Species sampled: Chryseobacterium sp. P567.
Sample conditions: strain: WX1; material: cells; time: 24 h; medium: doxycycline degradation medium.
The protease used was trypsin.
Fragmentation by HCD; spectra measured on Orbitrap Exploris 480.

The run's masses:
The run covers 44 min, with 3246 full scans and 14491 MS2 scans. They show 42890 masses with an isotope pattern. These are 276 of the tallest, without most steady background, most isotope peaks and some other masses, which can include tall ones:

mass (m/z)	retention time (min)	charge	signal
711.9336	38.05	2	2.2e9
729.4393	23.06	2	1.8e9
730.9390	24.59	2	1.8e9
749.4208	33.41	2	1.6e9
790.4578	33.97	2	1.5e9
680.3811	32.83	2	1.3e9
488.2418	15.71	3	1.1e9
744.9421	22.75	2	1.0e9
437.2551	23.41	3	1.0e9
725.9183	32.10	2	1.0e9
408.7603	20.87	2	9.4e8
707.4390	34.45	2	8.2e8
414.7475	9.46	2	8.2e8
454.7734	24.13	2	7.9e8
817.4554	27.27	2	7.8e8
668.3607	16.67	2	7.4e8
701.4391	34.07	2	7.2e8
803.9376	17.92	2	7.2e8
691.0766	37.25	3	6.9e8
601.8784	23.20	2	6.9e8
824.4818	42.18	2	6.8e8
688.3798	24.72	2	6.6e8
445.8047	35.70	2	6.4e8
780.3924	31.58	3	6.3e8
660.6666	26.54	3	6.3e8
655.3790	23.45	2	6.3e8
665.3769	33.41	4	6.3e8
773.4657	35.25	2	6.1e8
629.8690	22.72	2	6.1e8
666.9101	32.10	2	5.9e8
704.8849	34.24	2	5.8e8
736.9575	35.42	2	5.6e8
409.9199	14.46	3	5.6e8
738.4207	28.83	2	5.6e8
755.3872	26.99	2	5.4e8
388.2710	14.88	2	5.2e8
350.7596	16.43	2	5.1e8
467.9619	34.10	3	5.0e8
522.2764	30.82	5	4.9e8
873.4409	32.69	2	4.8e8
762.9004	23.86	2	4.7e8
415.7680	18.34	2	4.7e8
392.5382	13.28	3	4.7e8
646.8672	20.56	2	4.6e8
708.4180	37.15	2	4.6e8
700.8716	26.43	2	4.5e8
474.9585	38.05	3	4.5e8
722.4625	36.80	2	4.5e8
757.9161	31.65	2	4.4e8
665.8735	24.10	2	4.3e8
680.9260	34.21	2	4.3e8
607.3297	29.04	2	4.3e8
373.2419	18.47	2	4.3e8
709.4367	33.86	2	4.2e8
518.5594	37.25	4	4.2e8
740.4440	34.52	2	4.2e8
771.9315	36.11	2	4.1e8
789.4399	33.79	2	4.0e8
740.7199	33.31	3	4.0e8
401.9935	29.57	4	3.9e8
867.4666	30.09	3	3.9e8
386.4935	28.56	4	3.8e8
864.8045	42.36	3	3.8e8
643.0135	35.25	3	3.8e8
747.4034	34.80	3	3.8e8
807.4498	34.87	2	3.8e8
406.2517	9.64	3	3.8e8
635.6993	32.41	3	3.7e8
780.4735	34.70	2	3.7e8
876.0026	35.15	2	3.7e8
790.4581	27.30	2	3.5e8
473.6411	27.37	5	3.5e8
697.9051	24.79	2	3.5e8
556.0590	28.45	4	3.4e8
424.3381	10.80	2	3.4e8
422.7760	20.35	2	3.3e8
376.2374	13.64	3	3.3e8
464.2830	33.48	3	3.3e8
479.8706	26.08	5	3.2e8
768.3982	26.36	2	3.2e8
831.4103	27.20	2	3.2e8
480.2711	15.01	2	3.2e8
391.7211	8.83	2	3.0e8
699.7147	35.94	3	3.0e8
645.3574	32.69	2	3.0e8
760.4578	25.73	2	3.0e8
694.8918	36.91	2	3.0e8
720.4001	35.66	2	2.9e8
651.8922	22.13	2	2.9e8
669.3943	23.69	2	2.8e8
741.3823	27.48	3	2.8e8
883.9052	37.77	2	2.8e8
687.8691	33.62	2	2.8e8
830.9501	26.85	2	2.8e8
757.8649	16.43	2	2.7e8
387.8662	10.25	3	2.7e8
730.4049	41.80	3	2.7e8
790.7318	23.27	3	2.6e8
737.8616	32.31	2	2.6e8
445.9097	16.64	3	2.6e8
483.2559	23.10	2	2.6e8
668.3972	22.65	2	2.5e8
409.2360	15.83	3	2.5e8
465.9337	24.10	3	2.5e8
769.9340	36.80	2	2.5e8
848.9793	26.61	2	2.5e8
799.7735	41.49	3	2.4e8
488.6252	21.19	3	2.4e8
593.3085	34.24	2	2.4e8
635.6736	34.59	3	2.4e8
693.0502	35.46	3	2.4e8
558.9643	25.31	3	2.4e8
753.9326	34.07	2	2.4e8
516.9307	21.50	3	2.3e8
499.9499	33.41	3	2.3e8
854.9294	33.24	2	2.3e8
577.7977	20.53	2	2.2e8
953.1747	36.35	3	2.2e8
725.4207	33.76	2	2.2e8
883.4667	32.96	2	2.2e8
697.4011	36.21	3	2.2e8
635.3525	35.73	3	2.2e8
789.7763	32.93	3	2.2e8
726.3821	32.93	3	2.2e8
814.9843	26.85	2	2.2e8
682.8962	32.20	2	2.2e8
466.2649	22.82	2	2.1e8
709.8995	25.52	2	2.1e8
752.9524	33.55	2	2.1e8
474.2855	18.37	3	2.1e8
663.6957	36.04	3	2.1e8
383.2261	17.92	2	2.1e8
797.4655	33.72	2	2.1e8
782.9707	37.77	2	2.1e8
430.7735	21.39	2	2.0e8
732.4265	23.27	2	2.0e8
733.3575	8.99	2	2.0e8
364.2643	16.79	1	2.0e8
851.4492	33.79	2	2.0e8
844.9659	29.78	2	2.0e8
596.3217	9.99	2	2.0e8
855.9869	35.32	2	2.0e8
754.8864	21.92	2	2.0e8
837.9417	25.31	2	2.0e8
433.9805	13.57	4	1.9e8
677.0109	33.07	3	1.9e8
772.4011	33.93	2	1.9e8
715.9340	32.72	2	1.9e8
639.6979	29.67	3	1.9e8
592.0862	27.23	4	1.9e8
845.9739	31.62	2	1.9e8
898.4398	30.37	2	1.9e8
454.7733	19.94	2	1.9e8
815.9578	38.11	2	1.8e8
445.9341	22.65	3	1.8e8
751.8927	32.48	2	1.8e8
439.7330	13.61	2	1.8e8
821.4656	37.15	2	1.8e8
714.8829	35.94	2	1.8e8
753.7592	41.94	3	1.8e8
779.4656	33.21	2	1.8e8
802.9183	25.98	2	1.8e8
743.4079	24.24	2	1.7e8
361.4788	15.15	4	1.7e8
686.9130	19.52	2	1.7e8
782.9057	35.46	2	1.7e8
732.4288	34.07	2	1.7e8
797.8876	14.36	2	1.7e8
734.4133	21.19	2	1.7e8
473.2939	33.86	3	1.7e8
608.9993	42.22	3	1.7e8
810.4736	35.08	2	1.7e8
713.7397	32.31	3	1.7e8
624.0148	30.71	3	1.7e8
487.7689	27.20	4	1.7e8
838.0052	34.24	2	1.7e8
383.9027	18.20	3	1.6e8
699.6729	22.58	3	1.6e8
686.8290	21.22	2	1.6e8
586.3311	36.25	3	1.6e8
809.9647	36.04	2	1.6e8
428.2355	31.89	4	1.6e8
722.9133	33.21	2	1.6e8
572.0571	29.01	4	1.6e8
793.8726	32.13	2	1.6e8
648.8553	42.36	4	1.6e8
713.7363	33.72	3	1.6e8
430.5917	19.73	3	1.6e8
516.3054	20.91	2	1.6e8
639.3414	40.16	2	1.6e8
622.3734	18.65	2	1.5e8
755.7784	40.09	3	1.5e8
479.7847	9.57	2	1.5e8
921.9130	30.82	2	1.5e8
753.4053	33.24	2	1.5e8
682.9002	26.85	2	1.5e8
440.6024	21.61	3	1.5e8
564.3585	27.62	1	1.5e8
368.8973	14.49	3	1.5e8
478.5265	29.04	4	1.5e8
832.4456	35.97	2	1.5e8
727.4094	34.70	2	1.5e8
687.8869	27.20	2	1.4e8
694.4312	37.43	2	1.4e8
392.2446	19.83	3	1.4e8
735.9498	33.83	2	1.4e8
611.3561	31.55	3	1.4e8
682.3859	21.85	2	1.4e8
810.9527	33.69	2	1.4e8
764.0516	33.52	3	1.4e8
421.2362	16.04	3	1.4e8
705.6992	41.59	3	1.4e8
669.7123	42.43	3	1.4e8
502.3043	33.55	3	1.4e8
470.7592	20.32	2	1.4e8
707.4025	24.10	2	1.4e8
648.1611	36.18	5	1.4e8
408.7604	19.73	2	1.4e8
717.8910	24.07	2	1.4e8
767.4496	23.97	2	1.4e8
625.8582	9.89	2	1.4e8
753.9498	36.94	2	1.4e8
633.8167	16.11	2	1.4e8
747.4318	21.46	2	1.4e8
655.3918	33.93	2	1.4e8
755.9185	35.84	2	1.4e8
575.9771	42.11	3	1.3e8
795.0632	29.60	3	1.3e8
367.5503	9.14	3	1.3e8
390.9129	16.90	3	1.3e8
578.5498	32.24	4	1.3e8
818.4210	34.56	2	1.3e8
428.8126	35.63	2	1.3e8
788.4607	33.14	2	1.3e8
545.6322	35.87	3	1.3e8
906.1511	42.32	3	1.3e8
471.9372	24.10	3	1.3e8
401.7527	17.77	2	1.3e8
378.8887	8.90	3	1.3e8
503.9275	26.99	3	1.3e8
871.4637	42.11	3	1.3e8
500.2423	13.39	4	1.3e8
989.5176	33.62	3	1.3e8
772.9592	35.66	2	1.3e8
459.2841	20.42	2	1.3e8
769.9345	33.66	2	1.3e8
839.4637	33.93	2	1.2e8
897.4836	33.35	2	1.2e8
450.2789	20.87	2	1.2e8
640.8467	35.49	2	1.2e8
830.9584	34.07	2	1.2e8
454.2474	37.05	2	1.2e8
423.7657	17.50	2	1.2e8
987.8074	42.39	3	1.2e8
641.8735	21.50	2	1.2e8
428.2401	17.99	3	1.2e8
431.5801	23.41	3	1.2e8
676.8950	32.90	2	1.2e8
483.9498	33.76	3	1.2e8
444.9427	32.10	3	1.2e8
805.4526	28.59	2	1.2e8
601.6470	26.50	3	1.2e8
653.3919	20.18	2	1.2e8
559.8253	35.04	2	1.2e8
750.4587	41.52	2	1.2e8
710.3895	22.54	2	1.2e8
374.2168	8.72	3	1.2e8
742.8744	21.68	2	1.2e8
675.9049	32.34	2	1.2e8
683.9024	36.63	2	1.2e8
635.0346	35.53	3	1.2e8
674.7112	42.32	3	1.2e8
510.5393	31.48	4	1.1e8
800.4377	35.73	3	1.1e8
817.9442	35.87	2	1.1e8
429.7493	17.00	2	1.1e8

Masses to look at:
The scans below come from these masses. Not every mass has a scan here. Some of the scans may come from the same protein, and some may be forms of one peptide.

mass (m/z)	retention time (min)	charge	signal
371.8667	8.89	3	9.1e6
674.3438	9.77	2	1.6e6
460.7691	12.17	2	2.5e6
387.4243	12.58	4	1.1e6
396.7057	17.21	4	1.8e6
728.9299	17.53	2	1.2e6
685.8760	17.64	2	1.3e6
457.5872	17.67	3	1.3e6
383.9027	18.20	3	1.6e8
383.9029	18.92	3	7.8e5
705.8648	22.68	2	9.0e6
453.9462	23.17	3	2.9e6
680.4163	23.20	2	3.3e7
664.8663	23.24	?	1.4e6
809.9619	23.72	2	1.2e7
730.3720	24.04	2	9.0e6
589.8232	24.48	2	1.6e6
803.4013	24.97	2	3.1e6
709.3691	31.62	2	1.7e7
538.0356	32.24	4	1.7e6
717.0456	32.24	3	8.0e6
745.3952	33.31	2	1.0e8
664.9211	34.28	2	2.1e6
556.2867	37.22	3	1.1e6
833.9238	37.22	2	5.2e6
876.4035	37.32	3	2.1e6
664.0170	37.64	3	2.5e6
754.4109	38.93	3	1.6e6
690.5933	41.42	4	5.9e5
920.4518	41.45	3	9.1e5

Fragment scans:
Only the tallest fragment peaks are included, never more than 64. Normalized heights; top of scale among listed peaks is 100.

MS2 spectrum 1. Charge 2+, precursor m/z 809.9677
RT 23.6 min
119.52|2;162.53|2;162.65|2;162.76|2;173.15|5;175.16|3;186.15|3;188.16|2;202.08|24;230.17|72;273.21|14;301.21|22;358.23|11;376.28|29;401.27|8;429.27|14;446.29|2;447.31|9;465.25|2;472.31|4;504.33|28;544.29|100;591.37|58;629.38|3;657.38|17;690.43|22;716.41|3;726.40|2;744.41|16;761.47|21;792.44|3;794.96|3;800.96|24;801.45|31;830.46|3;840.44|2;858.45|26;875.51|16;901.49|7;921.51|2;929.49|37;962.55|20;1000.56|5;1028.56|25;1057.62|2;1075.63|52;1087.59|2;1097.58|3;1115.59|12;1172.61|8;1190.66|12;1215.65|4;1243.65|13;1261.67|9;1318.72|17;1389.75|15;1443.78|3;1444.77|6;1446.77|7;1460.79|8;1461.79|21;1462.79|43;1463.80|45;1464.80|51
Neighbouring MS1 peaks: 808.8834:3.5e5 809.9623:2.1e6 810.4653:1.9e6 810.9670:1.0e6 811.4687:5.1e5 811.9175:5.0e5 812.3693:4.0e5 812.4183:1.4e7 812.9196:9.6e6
What it could be:
1. [+229.1629]-AGADLSNAVSGAK[+229.1629]	90%
Source protein: HU family DNA-binding protein (EG352_10755, A0A1Z3W477, Chryseobacterium indologenes)
Peak identities: b4 (544.29), whole tag (230.17), y4 (591.37), y9 (1075.63), b8 (929.49), p-17^2 (801.45), y1 (376.28), y3 (504.33), b7 (858.45), b9 (1028.56), p-18^2 (800.96), b1 (301.21), y5 (690.43), y6 (761.47), y8 (962.55), y12 (1318.72), b5 (657.38), b6 (744.41), y7 (875.51), a1 (273.21), b3 (429.27), b12 (1243.65), b10 (1115.59), y10 (1190.66), b2 (358.23), y2 (447.31), a3 (401.27), b11 (1172.61), a8 (901.49), a9 (1000.56), a12 (1215.65), a6 (716.41), b10-18 (1097.58), a5 (629.38), a7 (830.46), a10 (1087.59), b6-18 (726.40), y9-18 (1057.62), b7-18 (840.44)

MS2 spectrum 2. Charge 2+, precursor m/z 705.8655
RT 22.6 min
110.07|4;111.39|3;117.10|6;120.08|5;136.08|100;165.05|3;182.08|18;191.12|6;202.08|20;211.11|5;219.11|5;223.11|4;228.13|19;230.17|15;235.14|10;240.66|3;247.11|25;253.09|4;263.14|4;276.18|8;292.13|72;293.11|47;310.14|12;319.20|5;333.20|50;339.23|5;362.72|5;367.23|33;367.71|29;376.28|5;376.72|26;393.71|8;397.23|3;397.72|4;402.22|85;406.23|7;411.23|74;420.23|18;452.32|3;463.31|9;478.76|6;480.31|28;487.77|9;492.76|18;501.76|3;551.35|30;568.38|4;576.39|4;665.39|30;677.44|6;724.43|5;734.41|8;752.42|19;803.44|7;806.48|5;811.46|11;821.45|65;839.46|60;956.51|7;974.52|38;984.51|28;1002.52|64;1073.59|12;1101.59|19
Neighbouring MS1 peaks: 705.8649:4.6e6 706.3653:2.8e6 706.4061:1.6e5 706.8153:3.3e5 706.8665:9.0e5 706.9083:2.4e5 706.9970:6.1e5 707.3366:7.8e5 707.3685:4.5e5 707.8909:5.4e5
What it could be:
1. [+229.1629]-HLANSSYVQY	99%
Source protein: Thioesterase (EU348_18745, A0A411DS00, Chryseobacterium indologenes)
Peak identities: imm Y (136.08), b6-18^2 (411.23), y2-18 (292.13), b6-18 (821.45), b7 (1002.52), b6 (839.46), y2-17 (293.11), a7 (974.52), b1 (367.23), b4 (665.39), b3 (551.35), b5-18^2 (367.71), b7-18 (984.51), b2 (480.31), b5^2 (376.72), b8 (1101.59), b5 (752.42), internal-VQ (228.13), y1 (182.08), b6^2 (420.23), b7-18^2 (492.76), whole tag (230.17), y2 (310.14), a8 (1073.59), a6 (811.46), internal-YV-28 (235.14), b5-18 (734.41), a5 (724.43), a1 (339.23), internal-YV (263.14), imm H (110.07), b7^2 (501.76), a2 (452.32)

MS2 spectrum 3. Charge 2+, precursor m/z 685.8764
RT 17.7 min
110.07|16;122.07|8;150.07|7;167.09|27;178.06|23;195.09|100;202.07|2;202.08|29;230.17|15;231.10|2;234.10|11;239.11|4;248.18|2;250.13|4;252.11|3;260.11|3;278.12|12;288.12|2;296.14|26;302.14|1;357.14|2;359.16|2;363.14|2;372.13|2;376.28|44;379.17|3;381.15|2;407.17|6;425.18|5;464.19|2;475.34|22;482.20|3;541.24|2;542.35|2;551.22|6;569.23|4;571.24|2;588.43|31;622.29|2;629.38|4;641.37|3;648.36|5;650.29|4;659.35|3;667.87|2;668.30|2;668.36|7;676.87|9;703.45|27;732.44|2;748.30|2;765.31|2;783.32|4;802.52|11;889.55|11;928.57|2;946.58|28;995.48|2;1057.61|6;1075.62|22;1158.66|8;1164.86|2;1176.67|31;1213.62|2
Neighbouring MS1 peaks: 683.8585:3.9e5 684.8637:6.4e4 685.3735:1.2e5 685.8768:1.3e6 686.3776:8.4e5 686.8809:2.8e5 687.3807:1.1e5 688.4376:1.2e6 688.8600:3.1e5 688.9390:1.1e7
What it could be:
1. GHTEGSVDLVK[+229.1629]	99%
Source protein: 3,4-dihydroxy-2-butanone 4-phosphate synthase (ribB, A0A1Z3W4Q5, Chryseobacterium indologenes)
Peak identities: b2 (195.09), y1 (376.28), y9 (1176.67), y3 (588.43), y7 (946.58), a2 (167.09), y4 (703.45), b3 (296.14), y8 (1075.62), y2 (475.34), imm H (110.07), whole tag (230.17), b3-18 (278.12), y6 (889.55), y5 (802.52), p-18^2 (676.87), y9-18 (1158.66), b4-18 (407.17), y8-18 (1057.61), b6-18 (551.22), y10-18^2 (648.36), b4 (425.18), b7-18 (650.29), b6 (569.23), internal-HT (239.11), b8 (783.32), b5 (482.20), b8-18 (765.31), y7-18 (928.57), internal-TE (231.10), internal-GSVD (359.16), internal-TEG (288.12), b7 (668.30), b5-18 (464.19), a6 (541.24), b10 (995.48), internal-SVD (302.14)

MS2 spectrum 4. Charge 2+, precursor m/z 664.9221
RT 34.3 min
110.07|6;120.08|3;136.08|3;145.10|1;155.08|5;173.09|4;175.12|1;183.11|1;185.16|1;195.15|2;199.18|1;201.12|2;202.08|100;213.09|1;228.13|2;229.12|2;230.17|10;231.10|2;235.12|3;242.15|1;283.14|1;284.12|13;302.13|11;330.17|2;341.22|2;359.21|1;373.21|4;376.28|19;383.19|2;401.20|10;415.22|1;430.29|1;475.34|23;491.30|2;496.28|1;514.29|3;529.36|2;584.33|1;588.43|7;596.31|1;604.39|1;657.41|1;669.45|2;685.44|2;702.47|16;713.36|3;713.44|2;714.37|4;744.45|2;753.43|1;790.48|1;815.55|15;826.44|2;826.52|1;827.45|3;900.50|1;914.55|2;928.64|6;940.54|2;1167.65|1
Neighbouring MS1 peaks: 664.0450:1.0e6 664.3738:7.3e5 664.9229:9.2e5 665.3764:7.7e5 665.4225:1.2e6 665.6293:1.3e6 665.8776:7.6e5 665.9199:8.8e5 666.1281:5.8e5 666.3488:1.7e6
What it could be:
1. ATEVIINIVK[+229.1629]	99%
Source protein: Peptidase T (pepT, A0A411DRV4, Chryseobacterium indologenes)
Peak identities: y2 (475.34), y1 (376.28), y4 (702.47), y5 (815.55), b3-18 (284.12), b3 (302.13), b4 (401.20), whole tag (230.17), y3 (588.43), y6 (928.64), b2-18 (155.08), a4 (373.21), b2 (173.09), b5 (514.29), internal-IN (228.13), internal-IIN (341.22), internal-EV (229.12), b4-18 (383.19), internal-TE (231.10), internal-EV-28 (201.12), internal-TEV (330.17), y4-17 (685.44), b5-18 (496.28), a2 (145.10), internal-TE-18 (213.09)

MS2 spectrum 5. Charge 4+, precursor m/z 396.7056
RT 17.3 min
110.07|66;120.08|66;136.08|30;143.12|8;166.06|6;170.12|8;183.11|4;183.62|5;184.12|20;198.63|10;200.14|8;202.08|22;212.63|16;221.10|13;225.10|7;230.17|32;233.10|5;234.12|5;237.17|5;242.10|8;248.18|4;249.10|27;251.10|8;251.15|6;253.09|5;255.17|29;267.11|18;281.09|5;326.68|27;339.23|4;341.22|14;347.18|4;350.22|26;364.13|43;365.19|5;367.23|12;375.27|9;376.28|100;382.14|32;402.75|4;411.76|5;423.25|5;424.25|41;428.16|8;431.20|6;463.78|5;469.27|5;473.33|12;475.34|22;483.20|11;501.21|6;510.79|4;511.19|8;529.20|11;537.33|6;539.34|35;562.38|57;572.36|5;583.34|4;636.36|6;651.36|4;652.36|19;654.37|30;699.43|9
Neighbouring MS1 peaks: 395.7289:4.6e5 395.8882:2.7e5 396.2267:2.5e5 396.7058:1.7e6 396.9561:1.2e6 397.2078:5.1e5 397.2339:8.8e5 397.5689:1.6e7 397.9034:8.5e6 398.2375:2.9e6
What it could be:
1. EHDFENIHSVK[+229.1629]	99%
Source protein: GH3 auxin-responsive promoter family protein (EU348_17485, A0A411DR66, Chryseobacterium indologenes)
Peak identities: y1 (376.28), imm F (120.08), imm H (110.07), y3 (562.38), b3-18 (364.13), b3 (382.14), whole tag (230.17), b2-18 (249.10), y4^2 (350.22), y2 (475.34), b2 (267.11), y4-18^2 (341.22), b4 (529.20), y4 (699.43), b4-18 (511.19), internal-HS (225.10), a4 (501.21), internal-IH (251.15), y6^2 (463.78), internal-NIH (365.19), internal-HD (253.09)

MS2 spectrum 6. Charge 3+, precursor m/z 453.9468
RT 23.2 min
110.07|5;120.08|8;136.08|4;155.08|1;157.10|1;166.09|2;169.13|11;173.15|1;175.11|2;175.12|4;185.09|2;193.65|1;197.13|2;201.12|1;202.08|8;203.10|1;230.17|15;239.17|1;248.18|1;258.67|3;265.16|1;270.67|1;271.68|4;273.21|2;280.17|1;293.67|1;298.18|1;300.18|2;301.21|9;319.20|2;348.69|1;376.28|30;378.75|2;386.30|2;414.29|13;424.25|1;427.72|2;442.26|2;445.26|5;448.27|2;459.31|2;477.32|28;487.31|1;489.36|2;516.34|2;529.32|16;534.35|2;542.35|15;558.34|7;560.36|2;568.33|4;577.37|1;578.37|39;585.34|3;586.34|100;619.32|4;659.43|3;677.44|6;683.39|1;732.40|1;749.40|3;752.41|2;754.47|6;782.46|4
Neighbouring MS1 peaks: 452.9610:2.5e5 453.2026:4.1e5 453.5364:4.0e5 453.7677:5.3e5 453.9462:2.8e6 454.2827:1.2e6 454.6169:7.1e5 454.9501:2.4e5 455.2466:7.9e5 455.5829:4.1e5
What it could be:
1. [+229.1629]-AIN[+0.9840]GPVTTK[+229.1629]	99%
Source protein: Uncharacterized protein (EU348_03035, A0A411DIM0, Chryseobacterium indologenes)
Peak identities: b4 (586.34), y3 (578.37), y1 (376.28), y2 (477.32), b3 (529.32), whole tag (230.17), b2 (414.29), internal-PV-28 (169.13), b1 (301.21), a4 (558.34), y4 (677.44), a6 (754.47), b4-18 (568.33), b6 (782.46), y4-18 (659.43), a2 (386.30), p-17^3 (448.27), a1 (273.21), y3-18 (560.36), y2-18 (459.31), internal-PV (197.13), y5-18^2 (378.75), internal-TT-28 (175.11), internal-TT-18 (185.09), b5 (683.39), y2^2 (239.17), internal-VT (201.12), internal-GP (155.08), internal-TT (203.10), internal-PVT (298.18), internal-PVT-18 (280.17)

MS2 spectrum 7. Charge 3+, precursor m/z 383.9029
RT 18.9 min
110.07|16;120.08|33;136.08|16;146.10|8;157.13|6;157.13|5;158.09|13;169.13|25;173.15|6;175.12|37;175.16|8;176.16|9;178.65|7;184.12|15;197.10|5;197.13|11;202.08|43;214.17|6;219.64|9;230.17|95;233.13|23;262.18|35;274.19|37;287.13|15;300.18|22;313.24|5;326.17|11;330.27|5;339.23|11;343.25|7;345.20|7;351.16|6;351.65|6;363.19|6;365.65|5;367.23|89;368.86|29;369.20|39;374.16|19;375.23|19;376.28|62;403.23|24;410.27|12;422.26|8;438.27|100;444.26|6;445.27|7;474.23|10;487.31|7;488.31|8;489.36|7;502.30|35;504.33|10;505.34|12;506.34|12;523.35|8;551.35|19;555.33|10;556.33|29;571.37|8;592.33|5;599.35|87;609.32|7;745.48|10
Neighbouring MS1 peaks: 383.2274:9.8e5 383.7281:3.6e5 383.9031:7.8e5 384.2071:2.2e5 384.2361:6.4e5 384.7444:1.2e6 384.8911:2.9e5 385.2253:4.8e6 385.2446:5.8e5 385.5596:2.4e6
What it could be:
1. [+229.1629]-HAIPVEVR	99%
Source protein: Glutamine--tRNA ligase (EU348_03950, A0A411DJ36, Chryseobacterium indologenes)
Peak identities: b2 (438.27), whole tag (230.17), b1 (367.23), y5 (599.35), y1 (175.12), y2 (274.19), y4 (502.30), internal-PV-28 (169.13), y3 (403.23), y5^2 (300.18), b3 (551.35), imm H (110.07), b1^2 (184.12), y1-17 (158.09), a2 (410.27), internal-PVE (326.17), a1 (339.23), internal-PV (197.13), b2^2 (219.64)

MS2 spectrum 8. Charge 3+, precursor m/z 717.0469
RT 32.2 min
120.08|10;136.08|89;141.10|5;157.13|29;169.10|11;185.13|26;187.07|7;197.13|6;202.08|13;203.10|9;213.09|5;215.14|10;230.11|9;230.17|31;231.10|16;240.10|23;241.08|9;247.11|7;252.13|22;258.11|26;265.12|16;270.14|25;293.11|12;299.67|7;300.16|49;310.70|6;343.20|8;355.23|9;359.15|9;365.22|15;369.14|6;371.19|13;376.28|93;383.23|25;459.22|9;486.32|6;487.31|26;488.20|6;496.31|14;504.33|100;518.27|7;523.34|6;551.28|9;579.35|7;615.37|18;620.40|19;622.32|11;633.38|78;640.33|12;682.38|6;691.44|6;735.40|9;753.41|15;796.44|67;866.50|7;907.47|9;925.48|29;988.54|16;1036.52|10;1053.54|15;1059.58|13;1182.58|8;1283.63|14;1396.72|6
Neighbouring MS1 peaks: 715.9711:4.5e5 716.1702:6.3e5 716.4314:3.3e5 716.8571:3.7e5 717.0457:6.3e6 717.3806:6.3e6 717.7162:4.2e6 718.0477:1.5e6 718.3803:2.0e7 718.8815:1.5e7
What it could be:
1. LADAPATLITEQEYEQK[+229.1629]	99%
Source protein: Uncharacterized protein (EU348_11330, A0A411DTV8, Chryseobacterium indologenes)
Peak identities: y2 (504.33), y1 (376.28), imm Y (136.08), y3 (633.38), y4 (796.44), b3 (300.16), whole tag (230.17), a2 (157.13), y5 (925.48), y2-17 (487.31), b2 (185.13), internal-EQ (258.11), internal-PAT (270.14), internal-PATL (383.23), internal-EQ-18 (240.10), internal-PAT-18 (252.13), y3-18 (615.37), internal-TE (231.10), internal-EY-28 (265.12), b8 (753.41), y6 (1053.54), internal-PATLI (496.31), y8 (1283.63), b4 (371.19), internal-EY (293.11), b7 (640.33), internal-AP (169.10), b7-18 (622.32), internal-TL (215.14), y6-17 (1036.52), b8-18 (735.40), y5-18 (907.47), internal-TE-28 (203.10), internal-EQ-28 (230.11), internal-TEQ (359.15), a4 (343.20), y7 (1182.58), internal-AD (187.07), y6-18^2 (518.27), b9 (866.50), y2-18 (486.32), internal-TEQE (488.20), internal-TL-18 (197.13), y9 (1396.72), internal-TE-18 (213.09), internal-AP-28 (141.10)

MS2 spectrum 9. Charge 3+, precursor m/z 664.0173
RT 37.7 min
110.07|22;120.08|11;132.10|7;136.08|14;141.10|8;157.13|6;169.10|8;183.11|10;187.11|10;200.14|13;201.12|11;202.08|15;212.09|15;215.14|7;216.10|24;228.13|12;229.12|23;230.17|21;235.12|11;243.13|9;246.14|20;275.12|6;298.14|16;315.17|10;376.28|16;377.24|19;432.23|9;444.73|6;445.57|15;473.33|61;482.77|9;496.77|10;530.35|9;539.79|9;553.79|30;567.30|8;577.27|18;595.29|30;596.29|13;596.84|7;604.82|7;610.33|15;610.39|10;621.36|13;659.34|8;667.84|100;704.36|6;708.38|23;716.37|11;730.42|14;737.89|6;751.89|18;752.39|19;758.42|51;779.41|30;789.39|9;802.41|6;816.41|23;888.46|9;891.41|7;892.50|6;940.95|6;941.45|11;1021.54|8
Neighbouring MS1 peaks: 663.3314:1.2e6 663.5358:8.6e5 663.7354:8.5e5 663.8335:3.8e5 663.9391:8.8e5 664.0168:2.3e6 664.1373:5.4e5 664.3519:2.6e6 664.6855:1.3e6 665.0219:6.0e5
What it could be:
1. [+229.1629]-FPFHPHNIDPAEINI	99%
Source protein: Thioesterase (EU348_18745, A0A411DS00, Chryseobacterium indologenes)
Peak identities: b9^2 (667.84), b4 (758.42), b7^2 (553.79), y2-17 (229.12), b12^2 (816.41), imm H (110.07), whole tag (230.17), y2 (246.14), b11^2 M+1 (752.39), b1 (377.24), b11^2 (751.89), internal-PHNID (577.27), internal-PAE (298.14), b8^2 (610.33), a4 (730.42), b3 (621.36), y2-18 (228.13), imm F (120.08), b10^2 (716.37), b6^2 (496.77), b9-17^2 (659.34), y1 (132.10)

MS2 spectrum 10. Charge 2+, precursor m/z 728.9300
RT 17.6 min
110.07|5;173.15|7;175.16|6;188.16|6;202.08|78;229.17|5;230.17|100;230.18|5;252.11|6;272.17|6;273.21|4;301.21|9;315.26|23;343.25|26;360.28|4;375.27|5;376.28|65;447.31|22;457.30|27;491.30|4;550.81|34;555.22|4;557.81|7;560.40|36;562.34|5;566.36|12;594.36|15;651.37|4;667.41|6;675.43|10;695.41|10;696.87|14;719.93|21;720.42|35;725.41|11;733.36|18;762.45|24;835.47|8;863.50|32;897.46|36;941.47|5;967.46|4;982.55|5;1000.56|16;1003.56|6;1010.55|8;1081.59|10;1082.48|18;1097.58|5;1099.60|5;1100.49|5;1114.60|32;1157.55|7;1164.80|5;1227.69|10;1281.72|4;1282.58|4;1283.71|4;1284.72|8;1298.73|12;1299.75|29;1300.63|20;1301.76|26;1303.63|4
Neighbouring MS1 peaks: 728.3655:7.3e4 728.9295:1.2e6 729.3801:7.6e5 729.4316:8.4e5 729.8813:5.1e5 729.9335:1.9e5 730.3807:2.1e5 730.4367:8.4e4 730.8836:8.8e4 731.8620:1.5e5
What it could be:
1. [+229.1629]-INHTSDIAK[+229.1629]	99%
Source protein: Vgr family protein (EU348_20590, A0A411DSY7, Chryseobacterium indologenes)
Peak identities: whole tag (230.17), y1 (376.28), y3 (560.40), b6 (897.46), p-17^2 (720.42), y8 (1114.60), y6 (863.50), b2 (457.30), b1 (343.25), y5 (762.45), a1 (315.26), y2 (447.31), p-18^2 (719.93), y7 (1000.56), b3 (594.36), a3 (566.36), y4 (675.43), b4 (695.41), b8 (1081.59), b7 (1010.55), y8^2 (557.81), internal-NH (252.11), a4 (667.41), y8-17 (1097.58), imm H (110.07), y7-18 (982.55)

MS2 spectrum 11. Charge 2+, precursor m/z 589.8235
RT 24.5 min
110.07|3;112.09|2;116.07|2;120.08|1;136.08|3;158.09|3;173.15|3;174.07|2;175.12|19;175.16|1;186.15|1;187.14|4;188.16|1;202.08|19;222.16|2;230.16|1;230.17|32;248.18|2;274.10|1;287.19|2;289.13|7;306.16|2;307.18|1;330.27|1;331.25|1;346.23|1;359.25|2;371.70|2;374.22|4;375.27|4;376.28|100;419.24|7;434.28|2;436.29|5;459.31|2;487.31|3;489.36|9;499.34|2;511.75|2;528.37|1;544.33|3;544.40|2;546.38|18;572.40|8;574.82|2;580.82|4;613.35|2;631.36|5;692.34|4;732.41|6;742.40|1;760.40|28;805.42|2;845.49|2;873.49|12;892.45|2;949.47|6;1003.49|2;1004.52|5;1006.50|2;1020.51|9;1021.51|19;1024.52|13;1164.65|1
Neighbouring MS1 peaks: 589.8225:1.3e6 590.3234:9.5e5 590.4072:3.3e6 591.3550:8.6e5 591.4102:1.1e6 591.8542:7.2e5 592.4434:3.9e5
What it could be:
1. [+229.1629]-GSIGSEIMR	98%
Source protein: PDZ domain-containing protein (EU348_16690, A0A411DQX8, Chryseobacterium indologenes)
Peak identities: whole tag (230.17), b6 (760.40), y1 (175.12), b7 (873.49), y3 (419.24), y2-17 (289.13), a6 (732.41), b5 (631.36), b8 (1004.52), p-18^2 (580.82), b2 (374.22), y6 (692.34), y1-17 (158.09), b4 (544.33), b3 (487.31), y8 (892.45), b5-18 (613.35), b1 (287.19), imm R-17 (112.09), y7 (805.42), y2 (306.16), a3 (459.31), a7 (845.49), a2 (346.23), internal-GSE (274.10)

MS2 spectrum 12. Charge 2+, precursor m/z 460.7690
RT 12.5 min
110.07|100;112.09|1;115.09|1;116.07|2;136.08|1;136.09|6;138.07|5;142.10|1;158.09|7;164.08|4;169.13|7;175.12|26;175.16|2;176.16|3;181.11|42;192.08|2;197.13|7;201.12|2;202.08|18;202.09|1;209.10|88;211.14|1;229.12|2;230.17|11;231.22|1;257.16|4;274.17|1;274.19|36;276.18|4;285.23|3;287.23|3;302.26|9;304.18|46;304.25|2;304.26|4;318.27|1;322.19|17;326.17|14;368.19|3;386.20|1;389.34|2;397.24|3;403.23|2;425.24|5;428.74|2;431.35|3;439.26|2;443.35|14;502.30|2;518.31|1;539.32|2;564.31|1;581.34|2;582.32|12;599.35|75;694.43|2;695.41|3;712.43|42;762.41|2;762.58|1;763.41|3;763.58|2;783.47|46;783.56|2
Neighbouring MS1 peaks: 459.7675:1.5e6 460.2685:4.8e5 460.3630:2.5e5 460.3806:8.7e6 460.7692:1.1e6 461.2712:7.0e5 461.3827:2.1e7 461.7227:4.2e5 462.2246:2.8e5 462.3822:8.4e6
Against scan 7, the neutral mass is about 229.16 Da lighter. Shared peaks include that scan's y1, y2, y3, y4 and y5. Moved by the same mass: scan 7's b2 to 209.10, b3 to 322.19.
What it could be:
1. HAIPVEVR	99%
Source protein: Glutamine--tRNA ligase (EU348_03950, A0A411DJ36, Chryseobacterium indologenes)
Peak identities: imm H (110.07), b2 (209.10), y5 (599.35), y7 (783.47), b3-18 (304.18), y6 (712.43), a2 (181.11), y2 (274.19), y1 (175.12), b3 (322.19), internal-PVE (326.17), y5-17 (582.32), internal-PV (197.13), y1-17 (158.09), internal-PV-28 (169.13), internal-PVEV (425.24), y2-17 (257.16), y6-17 (695.41), y5-18 (581.34), internal-IPVE (439.26), y3 (403.23), internal-VE (229.12), y6-18 (694.43), internal-VE-28 (201.12), y4 (502.30), imm R-17 (112.09), y3-17 (386.20), b5 (518.31), internal-IP (211.14)

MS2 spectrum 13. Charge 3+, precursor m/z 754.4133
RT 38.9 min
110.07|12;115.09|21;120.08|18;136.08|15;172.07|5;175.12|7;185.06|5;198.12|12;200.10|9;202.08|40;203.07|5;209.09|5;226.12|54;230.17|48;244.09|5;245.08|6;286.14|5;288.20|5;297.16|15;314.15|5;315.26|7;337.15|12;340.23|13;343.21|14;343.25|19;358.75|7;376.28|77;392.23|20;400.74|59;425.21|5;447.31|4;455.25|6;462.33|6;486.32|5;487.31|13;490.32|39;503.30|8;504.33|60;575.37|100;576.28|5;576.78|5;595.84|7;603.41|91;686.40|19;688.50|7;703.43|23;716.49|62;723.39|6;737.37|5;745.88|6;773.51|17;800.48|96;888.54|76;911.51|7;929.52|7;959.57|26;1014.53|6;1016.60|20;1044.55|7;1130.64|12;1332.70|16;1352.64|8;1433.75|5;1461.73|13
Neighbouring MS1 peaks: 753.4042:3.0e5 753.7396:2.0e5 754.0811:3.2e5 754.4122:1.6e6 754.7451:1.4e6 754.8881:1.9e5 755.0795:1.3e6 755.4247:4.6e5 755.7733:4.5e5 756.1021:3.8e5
What it could be:
1. [+229.1629]-LFLIGDAGNSDEPQAQK[+229.1629]	99%
Source protein: Metallophosphoesterase (EU348_14125, A0A411DPF9, Chryseobacterium indologenes)
Peak identities: y3 (575.37), y5 (800.48), b3 (603.41), y1 (376.28), b6 (888.54), b4 (716.49), y2 (504.33), y5^2 (400.74), internal-PQ (226.12), whole tag (230.17), b2 (490.32), b7 (959.57), y4 (703.43), b8 (1016.60), y5-17^2 (392.23), b1 (343.25), y4-17 (686.40), imm F (120.08), b5 (773.51), b11 (1332.70), internal-PQA (297.16), y2-17 (487.31), b12 (1461.73), b9 (1130.64), internal-PQ-28 (198.12), internal-QA (200.10), y6-18 (911.51), a1 (315.26), y7 (1044.55), a4 (688.50), y6 (929.52), internal-DE (245.08), a2 (462.33), internal-GN (172.07), y2-18 (486.32), internal-SD (203.07), internal-IGD (286.14), internal-SD-18 (185.06), internal-PQAQ (425.21), internal-GDA (244.09), a12 (1433.75)

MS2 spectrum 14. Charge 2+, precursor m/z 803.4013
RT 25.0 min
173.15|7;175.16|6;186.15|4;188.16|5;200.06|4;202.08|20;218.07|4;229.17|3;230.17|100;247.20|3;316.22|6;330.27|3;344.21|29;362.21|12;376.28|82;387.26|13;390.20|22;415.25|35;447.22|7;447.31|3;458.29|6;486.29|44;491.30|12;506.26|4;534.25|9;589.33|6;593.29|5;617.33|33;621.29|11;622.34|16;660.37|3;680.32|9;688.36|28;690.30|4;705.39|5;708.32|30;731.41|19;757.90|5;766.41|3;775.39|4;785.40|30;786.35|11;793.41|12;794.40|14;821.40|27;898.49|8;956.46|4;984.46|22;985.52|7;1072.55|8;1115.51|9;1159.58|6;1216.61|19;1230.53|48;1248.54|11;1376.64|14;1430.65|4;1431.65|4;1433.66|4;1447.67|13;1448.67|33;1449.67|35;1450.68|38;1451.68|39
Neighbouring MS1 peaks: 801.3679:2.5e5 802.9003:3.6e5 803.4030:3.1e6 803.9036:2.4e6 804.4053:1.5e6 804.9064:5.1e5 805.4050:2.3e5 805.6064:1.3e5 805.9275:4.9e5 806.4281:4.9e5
What it could be:
1. [+229.1629]-C[+57.0215]GSSSIYMDK[+229.1629]	99%
Source protein: Vgr family protein (EU348_20590, A0A411DSY7, Chryseobacterium indologenes)
Peak identities: whole tag (230.17), y1 (376.28), b9 (1230.53), b5 (708.32), y4 (785.40), b6 (821.40), b1 (390.20), b7 (984.46), y9 (1216.61), y3 (622.34), p-18^2 (794.40), a1 (362.21), a6 (793.41), y2 (491.30), b4 (621.29), b3 (534.25), b8 (1115.51), a5 (680.32), y7 (1072.55), y5 (898.49), b2 (447.22), y6 (985.52), y8 (1159.58), a4 (593.29), b5-18 (690.30), a3 (506.26), a7 (956.46)

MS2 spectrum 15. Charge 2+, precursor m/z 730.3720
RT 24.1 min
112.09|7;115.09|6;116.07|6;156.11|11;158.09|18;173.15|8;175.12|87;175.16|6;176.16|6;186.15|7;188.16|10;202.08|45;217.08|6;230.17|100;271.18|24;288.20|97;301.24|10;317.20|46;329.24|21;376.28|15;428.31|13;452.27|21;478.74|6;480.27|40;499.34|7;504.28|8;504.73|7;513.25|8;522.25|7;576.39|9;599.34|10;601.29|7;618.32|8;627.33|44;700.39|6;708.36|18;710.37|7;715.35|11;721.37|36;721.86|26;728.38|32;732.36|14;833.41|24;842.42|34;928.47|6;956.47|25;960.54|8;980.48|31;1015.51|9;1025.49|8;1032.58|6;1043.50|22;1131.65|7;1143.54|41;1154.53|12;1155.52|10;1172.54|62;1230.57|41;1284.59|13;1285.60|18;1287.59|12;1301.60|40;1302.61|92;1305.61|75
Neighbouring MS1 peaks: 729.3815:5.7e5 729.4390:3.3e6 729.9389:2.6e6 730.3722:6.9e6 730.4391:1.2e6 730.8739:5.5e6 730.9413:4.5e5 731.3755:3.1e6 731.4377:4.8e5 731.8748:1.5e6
What it could be:
1. [+229.1629]-SYFTNNSEIR	99%
Source protein: Metallophosphoesterase (EU348_14125, A0A411DPF9, Chryseobacterium indologenes)
Peak identities: whole tag (230.17), y2 (288.20), y1 (175.12), b8 (1172.54), b1 (317.20), b3 (627.33), y9 (1143.54), b2 (480.27), p-18^2 (721.37), b5 (842.42), b4 (728.38), y8 (980.48), p-17^2 (721.86), b6 (956.47), y7 (833.41), y2-17 (271.18), b7 (1043.50), a2 (452.27), y1-17 (158.09), y6 (732.36), b8-18 (1154.53), a3 (599.34), b8-17 (1155.52), a7 (1015.51), y4 (504.28), y5 (618.32), b7-18 (1025.49), imm R-17 (112.09), b4-18 (710.37), y5-17 (601.29), a6 (928.47), a4 (700.39), internal-SE (217.08)

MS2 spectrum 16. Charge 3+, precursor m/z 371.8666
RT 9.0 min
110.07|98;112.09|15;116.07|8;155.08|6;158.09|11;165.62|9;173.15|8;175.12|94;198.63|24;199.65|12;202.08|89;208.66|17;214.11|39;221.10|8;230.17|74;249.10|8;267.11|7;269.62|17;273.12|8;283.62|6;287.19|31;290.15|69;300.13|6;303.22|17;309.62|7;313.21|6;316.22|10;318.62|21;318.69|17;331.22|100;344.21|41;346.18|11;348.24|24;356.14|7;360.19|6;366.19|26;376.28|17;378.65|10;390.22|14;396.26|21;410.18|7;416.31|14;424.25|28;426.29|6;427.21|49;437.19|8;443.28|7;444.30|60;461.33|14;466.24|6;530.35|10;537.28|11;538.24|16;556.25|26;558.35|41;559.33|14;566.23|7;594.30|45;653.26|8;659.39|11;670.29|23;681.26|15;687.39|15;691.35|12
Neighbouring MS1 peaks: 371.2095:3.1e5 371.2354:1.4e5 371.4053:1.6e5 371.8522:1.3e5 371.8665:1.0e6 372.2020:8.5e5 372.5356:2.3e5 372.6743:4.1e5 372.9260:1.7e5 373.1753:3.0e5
What it could be:
1. [+229.1629]-TINEHDR	99%
Source protein: CoA pyrophosphatase (EG352_20410, A0A4U8VTJ2, Chryseobacterium indologenes)
Peak identities: b1 (331.22), imm H (110.07), y1 (175.12), whole tag (230.17), y2 (290.15), b2 (444.30), y3 (427.21), b3 (558.35), y3^2 (214.11), p-17^3 (366.19), y4 (556.25), y5 (670.29), y4-18^2 (269.62), a1 (303.22), y4-18 (538.24), b4 (687.39), imm R-17 (112.09), a2 (416.31), y1-17 (158.09), a4 (659.39), a3 (530.35), internal-EH-18 (249.10), y5-17 (653.26), y2-17 (273.12), y3-17 (410.18), internal-EH (267.11), b2-18 (426.29)

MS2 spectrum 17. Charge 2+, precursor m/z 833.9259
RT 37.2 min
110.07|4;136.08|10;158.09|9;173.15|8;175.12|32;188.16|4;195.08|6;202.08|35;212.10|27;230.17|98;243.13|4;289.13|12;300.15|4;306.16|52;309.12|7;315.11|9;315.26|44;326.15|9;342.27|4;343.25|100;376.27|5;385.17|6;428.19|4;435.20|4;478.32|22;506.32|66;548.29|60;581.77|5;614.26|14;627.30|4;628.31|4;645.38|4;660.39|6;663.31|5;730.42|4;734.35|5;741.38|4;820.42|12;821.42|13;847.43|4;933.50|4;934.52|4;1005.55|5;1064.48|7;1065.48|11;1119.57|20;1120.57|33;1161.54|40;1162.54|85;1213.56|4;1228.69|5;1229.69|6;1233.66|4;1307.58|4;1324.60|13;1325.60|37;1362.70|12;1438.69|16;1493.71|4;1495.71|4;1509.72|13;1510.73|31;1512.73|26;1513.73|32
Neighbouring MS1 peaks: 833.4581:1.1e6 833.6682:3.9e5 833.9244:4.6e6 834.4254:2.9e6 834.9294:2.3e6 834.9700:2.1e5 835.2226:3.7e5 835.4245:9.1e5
What it could be:
1. [+229.1629]-LYPGC[+57.0215]IADIEMR	99%
Source protein: Vgr family protein (EU348_20590, A0A411DSY7, Chryseobacterium indologenes)
Peak identities: b1 (343.25), whole tag (230.17), b2 (506.32), y4 (548.29), y2 (306.16), a1 (315.26), y10 (1161.54), y1 (175.12), a2 (478.32), b8 (1119.57), internal-PGC[+57.0215]IAD (614.26), b5 M+1 (821.42), y11 (1324.60), b5 (820.42), y2-17 (289.13), imm Y (136.08), internal-PGC[+57.0215] (315.11), y1-17 (158.09), y9 (1064.48), b4 (660.39), y5 (663.31), y6 (734.35), internal-PGC[+57.0215]I (428.19), b6 M+1 (934.52), b6 (933.50), internal-IE (243.13), y3 (435.20), internal-IAD (300.15), y7 (847.43), y11-17 (1307.58)

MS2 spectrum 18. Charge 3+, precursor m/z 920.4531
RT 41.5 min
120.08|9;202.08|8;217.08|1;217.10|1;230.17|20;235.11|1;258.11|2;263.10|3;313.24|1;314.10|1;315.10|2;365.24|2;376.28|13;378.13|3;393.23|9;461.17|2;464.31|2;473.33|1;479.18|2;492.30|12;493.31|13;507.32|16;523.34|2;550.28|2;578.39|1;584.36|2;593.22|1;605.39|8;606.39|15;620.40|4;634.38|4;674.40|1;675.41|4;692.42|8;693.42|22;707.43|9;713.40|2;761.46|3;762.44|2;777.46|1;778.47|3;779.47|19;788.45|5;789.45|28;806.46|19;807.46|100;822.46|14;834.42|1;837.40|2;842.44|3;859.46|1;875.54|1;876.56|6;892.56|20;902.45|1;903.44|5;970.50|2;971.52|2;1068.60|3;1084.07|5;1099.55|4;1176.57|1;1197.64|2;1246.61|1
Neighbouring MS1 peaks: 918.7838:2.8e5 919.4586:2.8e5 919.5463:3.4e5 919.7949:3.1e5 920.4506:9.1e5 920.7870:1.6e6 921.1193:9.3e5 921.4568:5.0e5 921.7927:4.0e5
What it could be:
1. FDDTNPEK[+229.1629]EEQEFVDSIMK[+229.1629]	99%
Source protein: Glutamine--tRNA ligase (EU348_03950, A0A411DJ36, Chryseobacterium indologenes)
Peak identities: whole tag (230.17), y2 (507.32), y5 (822.46), y1 (376.28), imm F (120.08), y4 (707.43), y14^2 (1084.07), y3 (620.40), y7 (1068.60), b3 (378.13), b2 (263.10), y8 (1197.64), b4 (479.18), b4-18 (461.17), a2 (235.11), b8 (1176.57), b5 (593.22)

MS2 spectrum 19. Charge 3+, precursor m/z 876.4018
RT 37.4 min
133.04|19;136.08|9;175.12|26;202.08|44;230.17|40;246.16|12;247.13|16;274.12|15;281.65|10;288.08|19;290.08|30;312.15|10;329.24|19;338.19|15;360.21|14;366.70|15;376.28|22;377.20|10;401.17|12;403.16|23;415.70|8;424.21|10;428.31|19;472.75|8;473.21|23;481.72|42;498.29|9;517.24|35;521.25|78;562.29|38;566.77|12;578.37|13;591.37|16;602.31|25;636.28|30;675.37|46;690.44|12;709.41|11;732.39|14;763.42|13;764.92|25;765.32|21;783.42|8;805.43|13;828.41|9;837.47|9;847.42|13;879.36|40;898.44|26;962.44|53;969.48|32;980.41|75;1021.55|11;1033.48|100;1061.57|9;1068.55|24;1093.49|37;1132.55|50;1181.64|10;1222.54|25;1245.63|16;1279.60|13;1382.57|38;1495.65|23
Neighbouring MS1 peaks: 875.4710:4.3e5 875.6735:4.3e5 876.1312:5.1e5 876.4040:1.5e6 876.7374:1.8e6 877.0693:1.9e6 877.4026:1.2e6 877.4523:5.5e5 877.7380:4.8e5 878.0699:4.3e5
What it could be:
1. [+229.1629]-M[+15.9949]ANLGDDAVLC[+57.0215]ELTNEDGSMAR	99%
Source protein: 3,4-dihydroxy-2-butanone 4-phosphate synthase (ribB, A0A1Z3W4Q5, Chryseobacterium indologenes)
Peak identities: b8 (1033.48), y5 (521.25), y9 (980.41), b7 (962.44), b9 (1132.55), b4 (675.37), y8 (879.36), whole tag (230.17), y12 (1382.57), b3 (562.29), y10 (1093.49), b8-64 (969.48), internal-C[+57.0215]E (290.08), y6 (636.28), y1 (175.12), b7-64 (898.44), y11 (1222.54), b9-64 (1068.55), y13 (1495.65), internal-LC[+57.0215]E (403.16), y7 (765.32), internal-GDD (288.08), imm C(cam) (133.04), b10 (1245.63), internal-LC[+57.0215] (274.12), b5 (732.39), b6 (847.42), y2 (246.16), internal-LGDD (401.17), b10-64 (1181.64), b1 (377.20), b3-64 (498.29), b6-64 (783.42)

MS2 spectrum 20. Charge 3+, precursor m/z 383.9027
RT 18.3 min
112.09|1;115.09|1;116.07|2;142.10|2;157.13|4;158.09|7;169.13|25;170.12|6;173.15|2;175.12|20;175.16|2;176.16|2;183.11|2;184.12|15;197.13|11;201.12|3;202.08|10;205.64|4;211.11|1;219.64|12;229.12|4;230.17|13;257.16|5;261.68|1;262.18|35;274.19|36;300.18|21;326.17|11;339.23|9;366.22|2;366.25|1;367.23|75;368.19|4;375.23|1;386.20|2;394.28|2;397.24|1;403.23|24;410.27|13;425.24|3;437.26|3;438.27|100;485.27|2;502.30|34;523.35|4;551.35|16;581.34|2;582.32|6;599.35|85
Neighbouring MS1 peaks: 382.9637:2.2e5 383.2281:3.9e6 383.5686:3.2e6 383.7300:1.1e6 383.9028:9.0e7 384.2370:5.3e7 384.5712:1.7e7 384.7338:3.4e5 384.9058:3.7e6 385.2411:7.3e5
Same precursor as scan 7. The peaks in common include scan 7's b2^2, b3, y1, y2, y3, y4, y5 and y5^2.
What it could be:
1. [+229.1629]-HAIPVEVR	99%
Source protein: Glutamine--tRNA ligase (EU348_03950, A0A411DJ36, Chryseobacterium indologenes)
Peak identities: b2 (438.27), y5 (599.35), b1 (367.23), y2 (274.19), y4 (502.30), internal-PV-28 (169.13), y3 (403.23), y5^2 (300.18), y1 (175.12), b3 (551.35), b1^2 (184.12), whole tag (230.17), a2 (410.27), b2^2 (219.64), internal-PV (197.13), internal-PVE (326.17), a1 (339.23), y1-17 (158.09), y5-17 (582.32), y2-17 (257.16), internal-VE (229.12), a3 (523.35), internal-PVEV (425.24), internal-VE-28 (201.12), y3-17 (386.20), y5-18 (581.34), y4-17 (485.27), imm R-17 (112.09), internal-VE-18 (211.11)

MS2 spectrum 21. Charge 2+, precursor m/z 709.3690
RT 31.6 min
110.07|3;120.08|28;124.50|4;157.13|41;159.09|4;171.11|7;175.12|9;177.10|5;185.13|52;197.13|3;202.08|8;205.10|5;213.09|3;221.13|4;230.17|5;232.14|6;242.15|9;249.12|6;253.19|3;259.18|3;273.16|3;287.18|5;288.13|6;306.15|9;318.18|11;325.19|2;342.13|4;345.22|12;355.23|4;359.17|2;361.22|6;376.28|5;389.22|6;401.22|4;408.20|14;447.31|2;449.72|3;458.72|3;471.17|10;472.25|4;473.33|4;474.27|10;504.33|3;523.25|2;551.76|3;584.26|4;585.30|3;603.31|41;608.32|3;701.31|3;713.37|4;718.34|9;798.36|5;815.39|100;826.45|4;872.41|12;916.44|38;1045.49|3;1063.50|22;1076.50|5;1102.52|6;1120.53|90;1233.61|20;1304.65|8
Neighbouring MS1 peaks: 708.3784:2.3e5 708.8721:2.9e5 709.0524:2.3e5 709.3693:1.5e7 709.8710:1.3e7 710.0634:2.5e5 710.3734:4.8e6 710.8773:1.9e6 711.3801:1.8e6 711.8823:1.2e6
What it could be:
1. IAIGFTPDEEIGR	99%
Source protein: Peptidase T (pepT, A0A411DRV4, Chryseobacterium indologenes)
Peak identities: y7 (815.39), y10 (1120.53), b2 (185.13), y5 (603.31), a2 (157.13), y8 (916.44), imm F (120.08), y9 (1063.50), y11 (1233.61), y7^2 (408.20), y3 (345.22), internal-IGF (318.18), internal-PDEE (471.17), y4 (474.27), y6 (718.34), internal-GFT (306.15), y1 (175.12), internal-AIG (242.15), y12 (1304.65), internal-IG (171.11), internal-AIGF (389.22), y10-18 (1102.52), y2 (232.14), internal-GFT-18 (288.13), internal-FT (249.12), y7-17 (798.36), internal-GF-28 (177.10), internal-GF (205.10), internal-PDE (342.13), internal-FT-28 (221.13), internal-PDEEI (584.26), b4 (355.23), y5-18 (585.30), y8-18^2 (449.72), y8^2 (458.72), y6-17 (701.31), y9-18 (1045.49), internal-PD (213.09), y10-18^2 (551.76), y9-18^2 (523.25)

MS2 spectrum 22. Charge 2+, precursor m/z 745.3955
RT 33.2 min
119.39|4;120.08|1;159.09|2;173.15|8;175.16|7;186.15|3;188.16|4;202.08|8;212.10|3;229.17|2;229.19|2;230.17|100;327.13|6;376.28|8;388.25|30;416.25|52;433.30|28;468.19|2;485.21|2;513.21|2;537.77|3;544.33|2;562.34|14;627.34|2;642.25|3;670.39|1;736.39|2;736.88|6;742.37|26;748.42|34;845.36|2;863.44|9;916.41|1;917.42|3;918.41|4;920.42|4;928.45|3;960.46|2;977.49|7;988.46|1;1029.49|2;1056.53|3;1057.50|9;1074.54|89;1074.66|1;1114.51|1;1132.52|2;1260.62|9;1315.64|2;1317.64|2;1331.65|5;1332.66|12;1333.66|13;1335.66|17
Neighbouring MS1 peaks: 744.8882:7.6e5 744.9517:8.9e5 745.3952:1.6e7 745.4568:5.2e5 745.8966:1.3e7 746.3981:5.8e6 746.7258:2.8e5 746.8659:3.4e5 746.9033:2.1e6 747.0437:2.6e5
What it could be:
1. [+229.1629]-WPDNWEGK[+229.1629]	65%
2. [+229.1629]-WPNDWEGK[+229.1629]	35%
Source protein: Aromatic hydrocarbon degradation protein (EU348_18180, A0A411DRN1, Chryseobacterium indologenes), if the peptide is right
Peak identities for the leading candidate: whole tag (230.17), y7 (1074.54), b1 (416.25), y4 (748.42), a1 (388.25), y2 (433.30), b4 (742.37), y3 (562.34), b6 (1057.50), y1 (376.28), y6 (977.49), internal-PDN (327.13), p-17^2 (736.88), y7^2 (537.77), y7-18 (1056.53), internal-PDNWE (642.25), b5 (928.45), p-18^2 (736.39), internal-PDNW (513.21), a6 (1029.49), y6-17 (960.46), imm W (159.09), y3-18 (544.33), b7 (1114.51)

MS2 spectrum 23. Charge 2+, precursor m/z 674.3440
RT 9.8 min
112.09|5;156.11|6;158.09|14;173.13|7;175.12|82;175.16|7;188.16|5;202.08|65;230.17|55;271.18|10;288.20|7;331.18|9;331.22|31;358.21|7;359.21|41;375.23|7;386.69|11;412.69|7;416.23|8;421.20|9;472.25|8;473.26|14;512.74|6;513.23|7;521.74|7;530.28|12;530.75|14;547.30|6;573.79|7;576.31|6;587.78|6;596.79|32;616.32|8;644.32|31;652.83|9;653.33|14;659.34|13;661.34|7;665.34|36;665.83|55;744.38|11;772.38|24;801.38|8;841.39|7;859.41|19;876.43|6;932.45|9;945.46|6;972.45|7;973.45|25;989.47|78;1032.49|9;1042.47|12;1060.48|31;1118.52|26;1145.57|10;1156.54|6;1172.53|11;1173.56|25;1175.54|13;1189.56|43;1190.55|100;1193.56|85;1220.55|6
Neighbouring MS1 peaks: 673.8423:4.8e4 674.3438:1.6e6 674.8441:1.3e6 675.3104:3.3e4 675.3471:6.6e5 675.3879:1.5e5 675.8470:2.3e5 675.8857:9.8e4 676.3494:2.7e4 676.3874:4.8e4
What it could be:
1. [+229.1629]-EGGGNQSNSLR	99%
Source protein: Metallophosphoesterase (EU348_14125, A0A411DPF9, Chryseobacterium indologenes)
Peak identities: y1 (175.12), y10 (989.47), whole tag (230.17), p-17^2 (665.83), b1 (359.21), p-18^2 (665.34), b9 (1060.48), b5 (644.32), a1 (331.22), b8 (973.45), b6 (772.38), b7 (859.41), y1-17 (158.09), b3 (473.26), b4 (530.28), b9-18 (1042.47), a6 (744.38), y2-17 (271.18), y9 (932.45), a9 (1032.49), b2 (416.23), a5 (616.32), y4-17 (472.25), y7-17 (801.38), b7-18 (841.39), y3-17 (358.21), y10-17 (972.45), y2 (288.20), y3 (375.23), y5 (576.31), a8 (945.46), b10-17 (1156.54), imm R-17 (112.09)

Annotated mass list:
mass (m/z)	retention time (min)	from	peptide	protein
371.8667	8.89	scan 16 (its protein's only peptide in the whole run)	[+229.1629]-TINEHDR	CoA pyrophosphatase (A0A4U8VTJ2) (rests on one peptide)
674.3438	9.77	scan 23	[+229.1629]-EGGGNQSNSLR	Metallophosphoesterase (A0A411DPF9)
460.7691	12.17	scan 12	HAIPVEVR	Glutamine--tRNA ligase (A0A411DJ36)
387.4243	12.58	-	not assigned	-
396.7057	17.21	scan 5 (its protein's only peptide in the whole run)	EHDFENIHSVK[+229.1629]	GH3 auxin-responsive promoter family protein (A0A411DR66) (rests on one peptide)
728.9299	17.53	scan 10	[+229.1629]-INHTSDIAK[+229.1629]	Vgr family protein (A0A411DSY7)
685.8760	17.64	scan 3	GHTEGSVDLVK[+229.1629]	ribB
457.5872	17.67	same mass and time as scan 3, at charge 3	GHTEGSVDLVK[+229.1629]	ribB
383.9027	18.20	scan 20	[+229.1629]-HAIPVEVR	Glutamine--tRNA ligase (A0A411DJ36)
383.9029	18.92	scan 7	[+229.1629]-HAIPVEVR	Glutamine--tRNA ligase (A0A411DJ36)
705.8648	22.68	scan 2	[+229.1629]-HLANSSYVQY	Thioesterase (A0A411DS00)
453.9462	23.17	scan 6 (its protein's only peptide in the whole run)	[+229.1629]-AIN[+0.9840]GPVTTK[+229.1629]	Uncharacterized protein (A0A411DIM0) (rests on one peptide)
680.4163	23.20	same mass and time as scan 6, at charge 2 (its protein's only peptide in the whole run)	[+229.1629]-AIN[+0.9840]GPVTTK[+229.1629]	Uncharacterized protein (A0A411DIM0) (rests on one peptide)
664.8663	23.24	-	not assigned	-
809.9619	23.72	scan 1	[+229.1629]-AGADLSNAVSGAK[+229.1629]	HU family DNA-binding protein (A0A1Z3W477)
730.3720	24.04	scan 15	[+229.1629]-SYFTNNSEIR	Metallophosphoesterase (A0A411DPF9)
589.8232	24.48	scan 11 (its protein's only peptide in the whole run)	[+229.1629]-GSIGSEIMR	PDZ domain-containing protein (A0A411DQX8) (rests on one peptide)
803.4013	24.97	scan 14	[+229.1629]-C[+57.0215]GSSSIYMDK[+229.1629]	Vgr family protein (A0A411DSY7)
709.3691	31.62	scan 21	IAIGFTPDEEIGR	pepT
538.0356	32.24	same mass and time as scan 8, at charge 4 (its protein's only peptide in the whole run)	LADAPATLITEQEYEQK[+229.1629]	Uncharacterized protein (A0A411DTV8) (rests on one peptide)
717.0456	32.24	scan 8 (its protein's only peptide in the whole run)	LADAPATLITEQEYEQK[+229.1629]	Uncharacterized protein (A0A411DTV8) (rests on one peptide)
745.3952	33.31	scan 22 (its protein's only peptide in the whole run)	[+229.1629]-WPDNWEGK[+229.1629] (uncertain)	Aromatic hydrocarbon degradation protein (A0A411DRN1), if the peptide is right (rests on one peptide)
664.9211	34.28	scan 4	ATEVIINIVK[+229.1629]	pepT
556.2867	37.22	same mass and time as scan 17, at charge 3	[+229.1629]-LYPGC[+57.0215]IADIEMR	Vgr family protein (A0A411DSY7)
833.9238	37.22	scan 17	[+229.1629]-LYPGC[+57.0215]IADIEMR	Vgr family protein (A0A411DSY7)
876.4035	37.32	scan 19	[+229.1629]-M[+15.9949]ANLGDDAVLC[+57.0215]ELTNEDGSMAR	ribB
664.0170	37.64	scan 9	[+229.1629]-FPFHPHNIDPAEINI	Thioesterase (A0A411DS00)
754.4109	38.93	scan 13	[+229.1629]-LFLIGDAGNSDEPQAQK[+229.1629]	Metallophosphoesterase (A0A411DPF9)
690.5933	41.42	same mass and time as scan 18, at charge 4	FDDTNPEK[+229.1629]EEQEFVDSIMK[+229.1629]	Glutamine--tRNA ligase (A0A411DJ36)
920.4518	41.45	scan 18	FDDTNPEK[+229.1629]EEQEFVDSIMK[+229.1629]	Glutamine--tRNA ligase (A0A411DJ36)

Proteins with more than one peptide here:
- Scans 2 and 9: 2 peptides of Thioesterase (EU348_18745, A0A411DS00, Chryseobacterium indologenes). These scans cover residues 19-28 and 150-164 of its 164 residues.
- Scans 3 and 19: 2 peptides of 3,4-dihydroxy-2-butanone 4-phosphate synthase (ribB, A0A1Z3W4Q5, Chryseobacterium indologenes). These scans cover residues 152-184 of its 215 residues.
- Scans 4 and 21: 2 peptides of Peptidase T (pepT, A0A411DRV4, Chryseobacterium indologenes). These scans cover residues 178-190 and 405-414 of its 415 residues.
- Scans 7, 12, 18 and 20: 2 peptides of Glutamine--tRNA ligase (EU348_03950, A0A411DJ36, Chryseobacterium indologenes). These scans cover residues 66-84 and 468-475 of its 557 residues.
- Scans 10, 14 and 17: 3 peptides of Vgr family protein (EU348_20590, A0A411DSY7, Chryseobacterium indologenes). These scans cover residues 350-358, 413-424 and 622-631 of its 720 residues.
- Scans 13, 15 and 23: 3 peptides of Metallophosphoesterase (EU348_14125, A0A411DPF9, Chryseobacterium indologenes). These scans cover residues 55-71, 452-462 and 1154-1163 of its 1238 residues.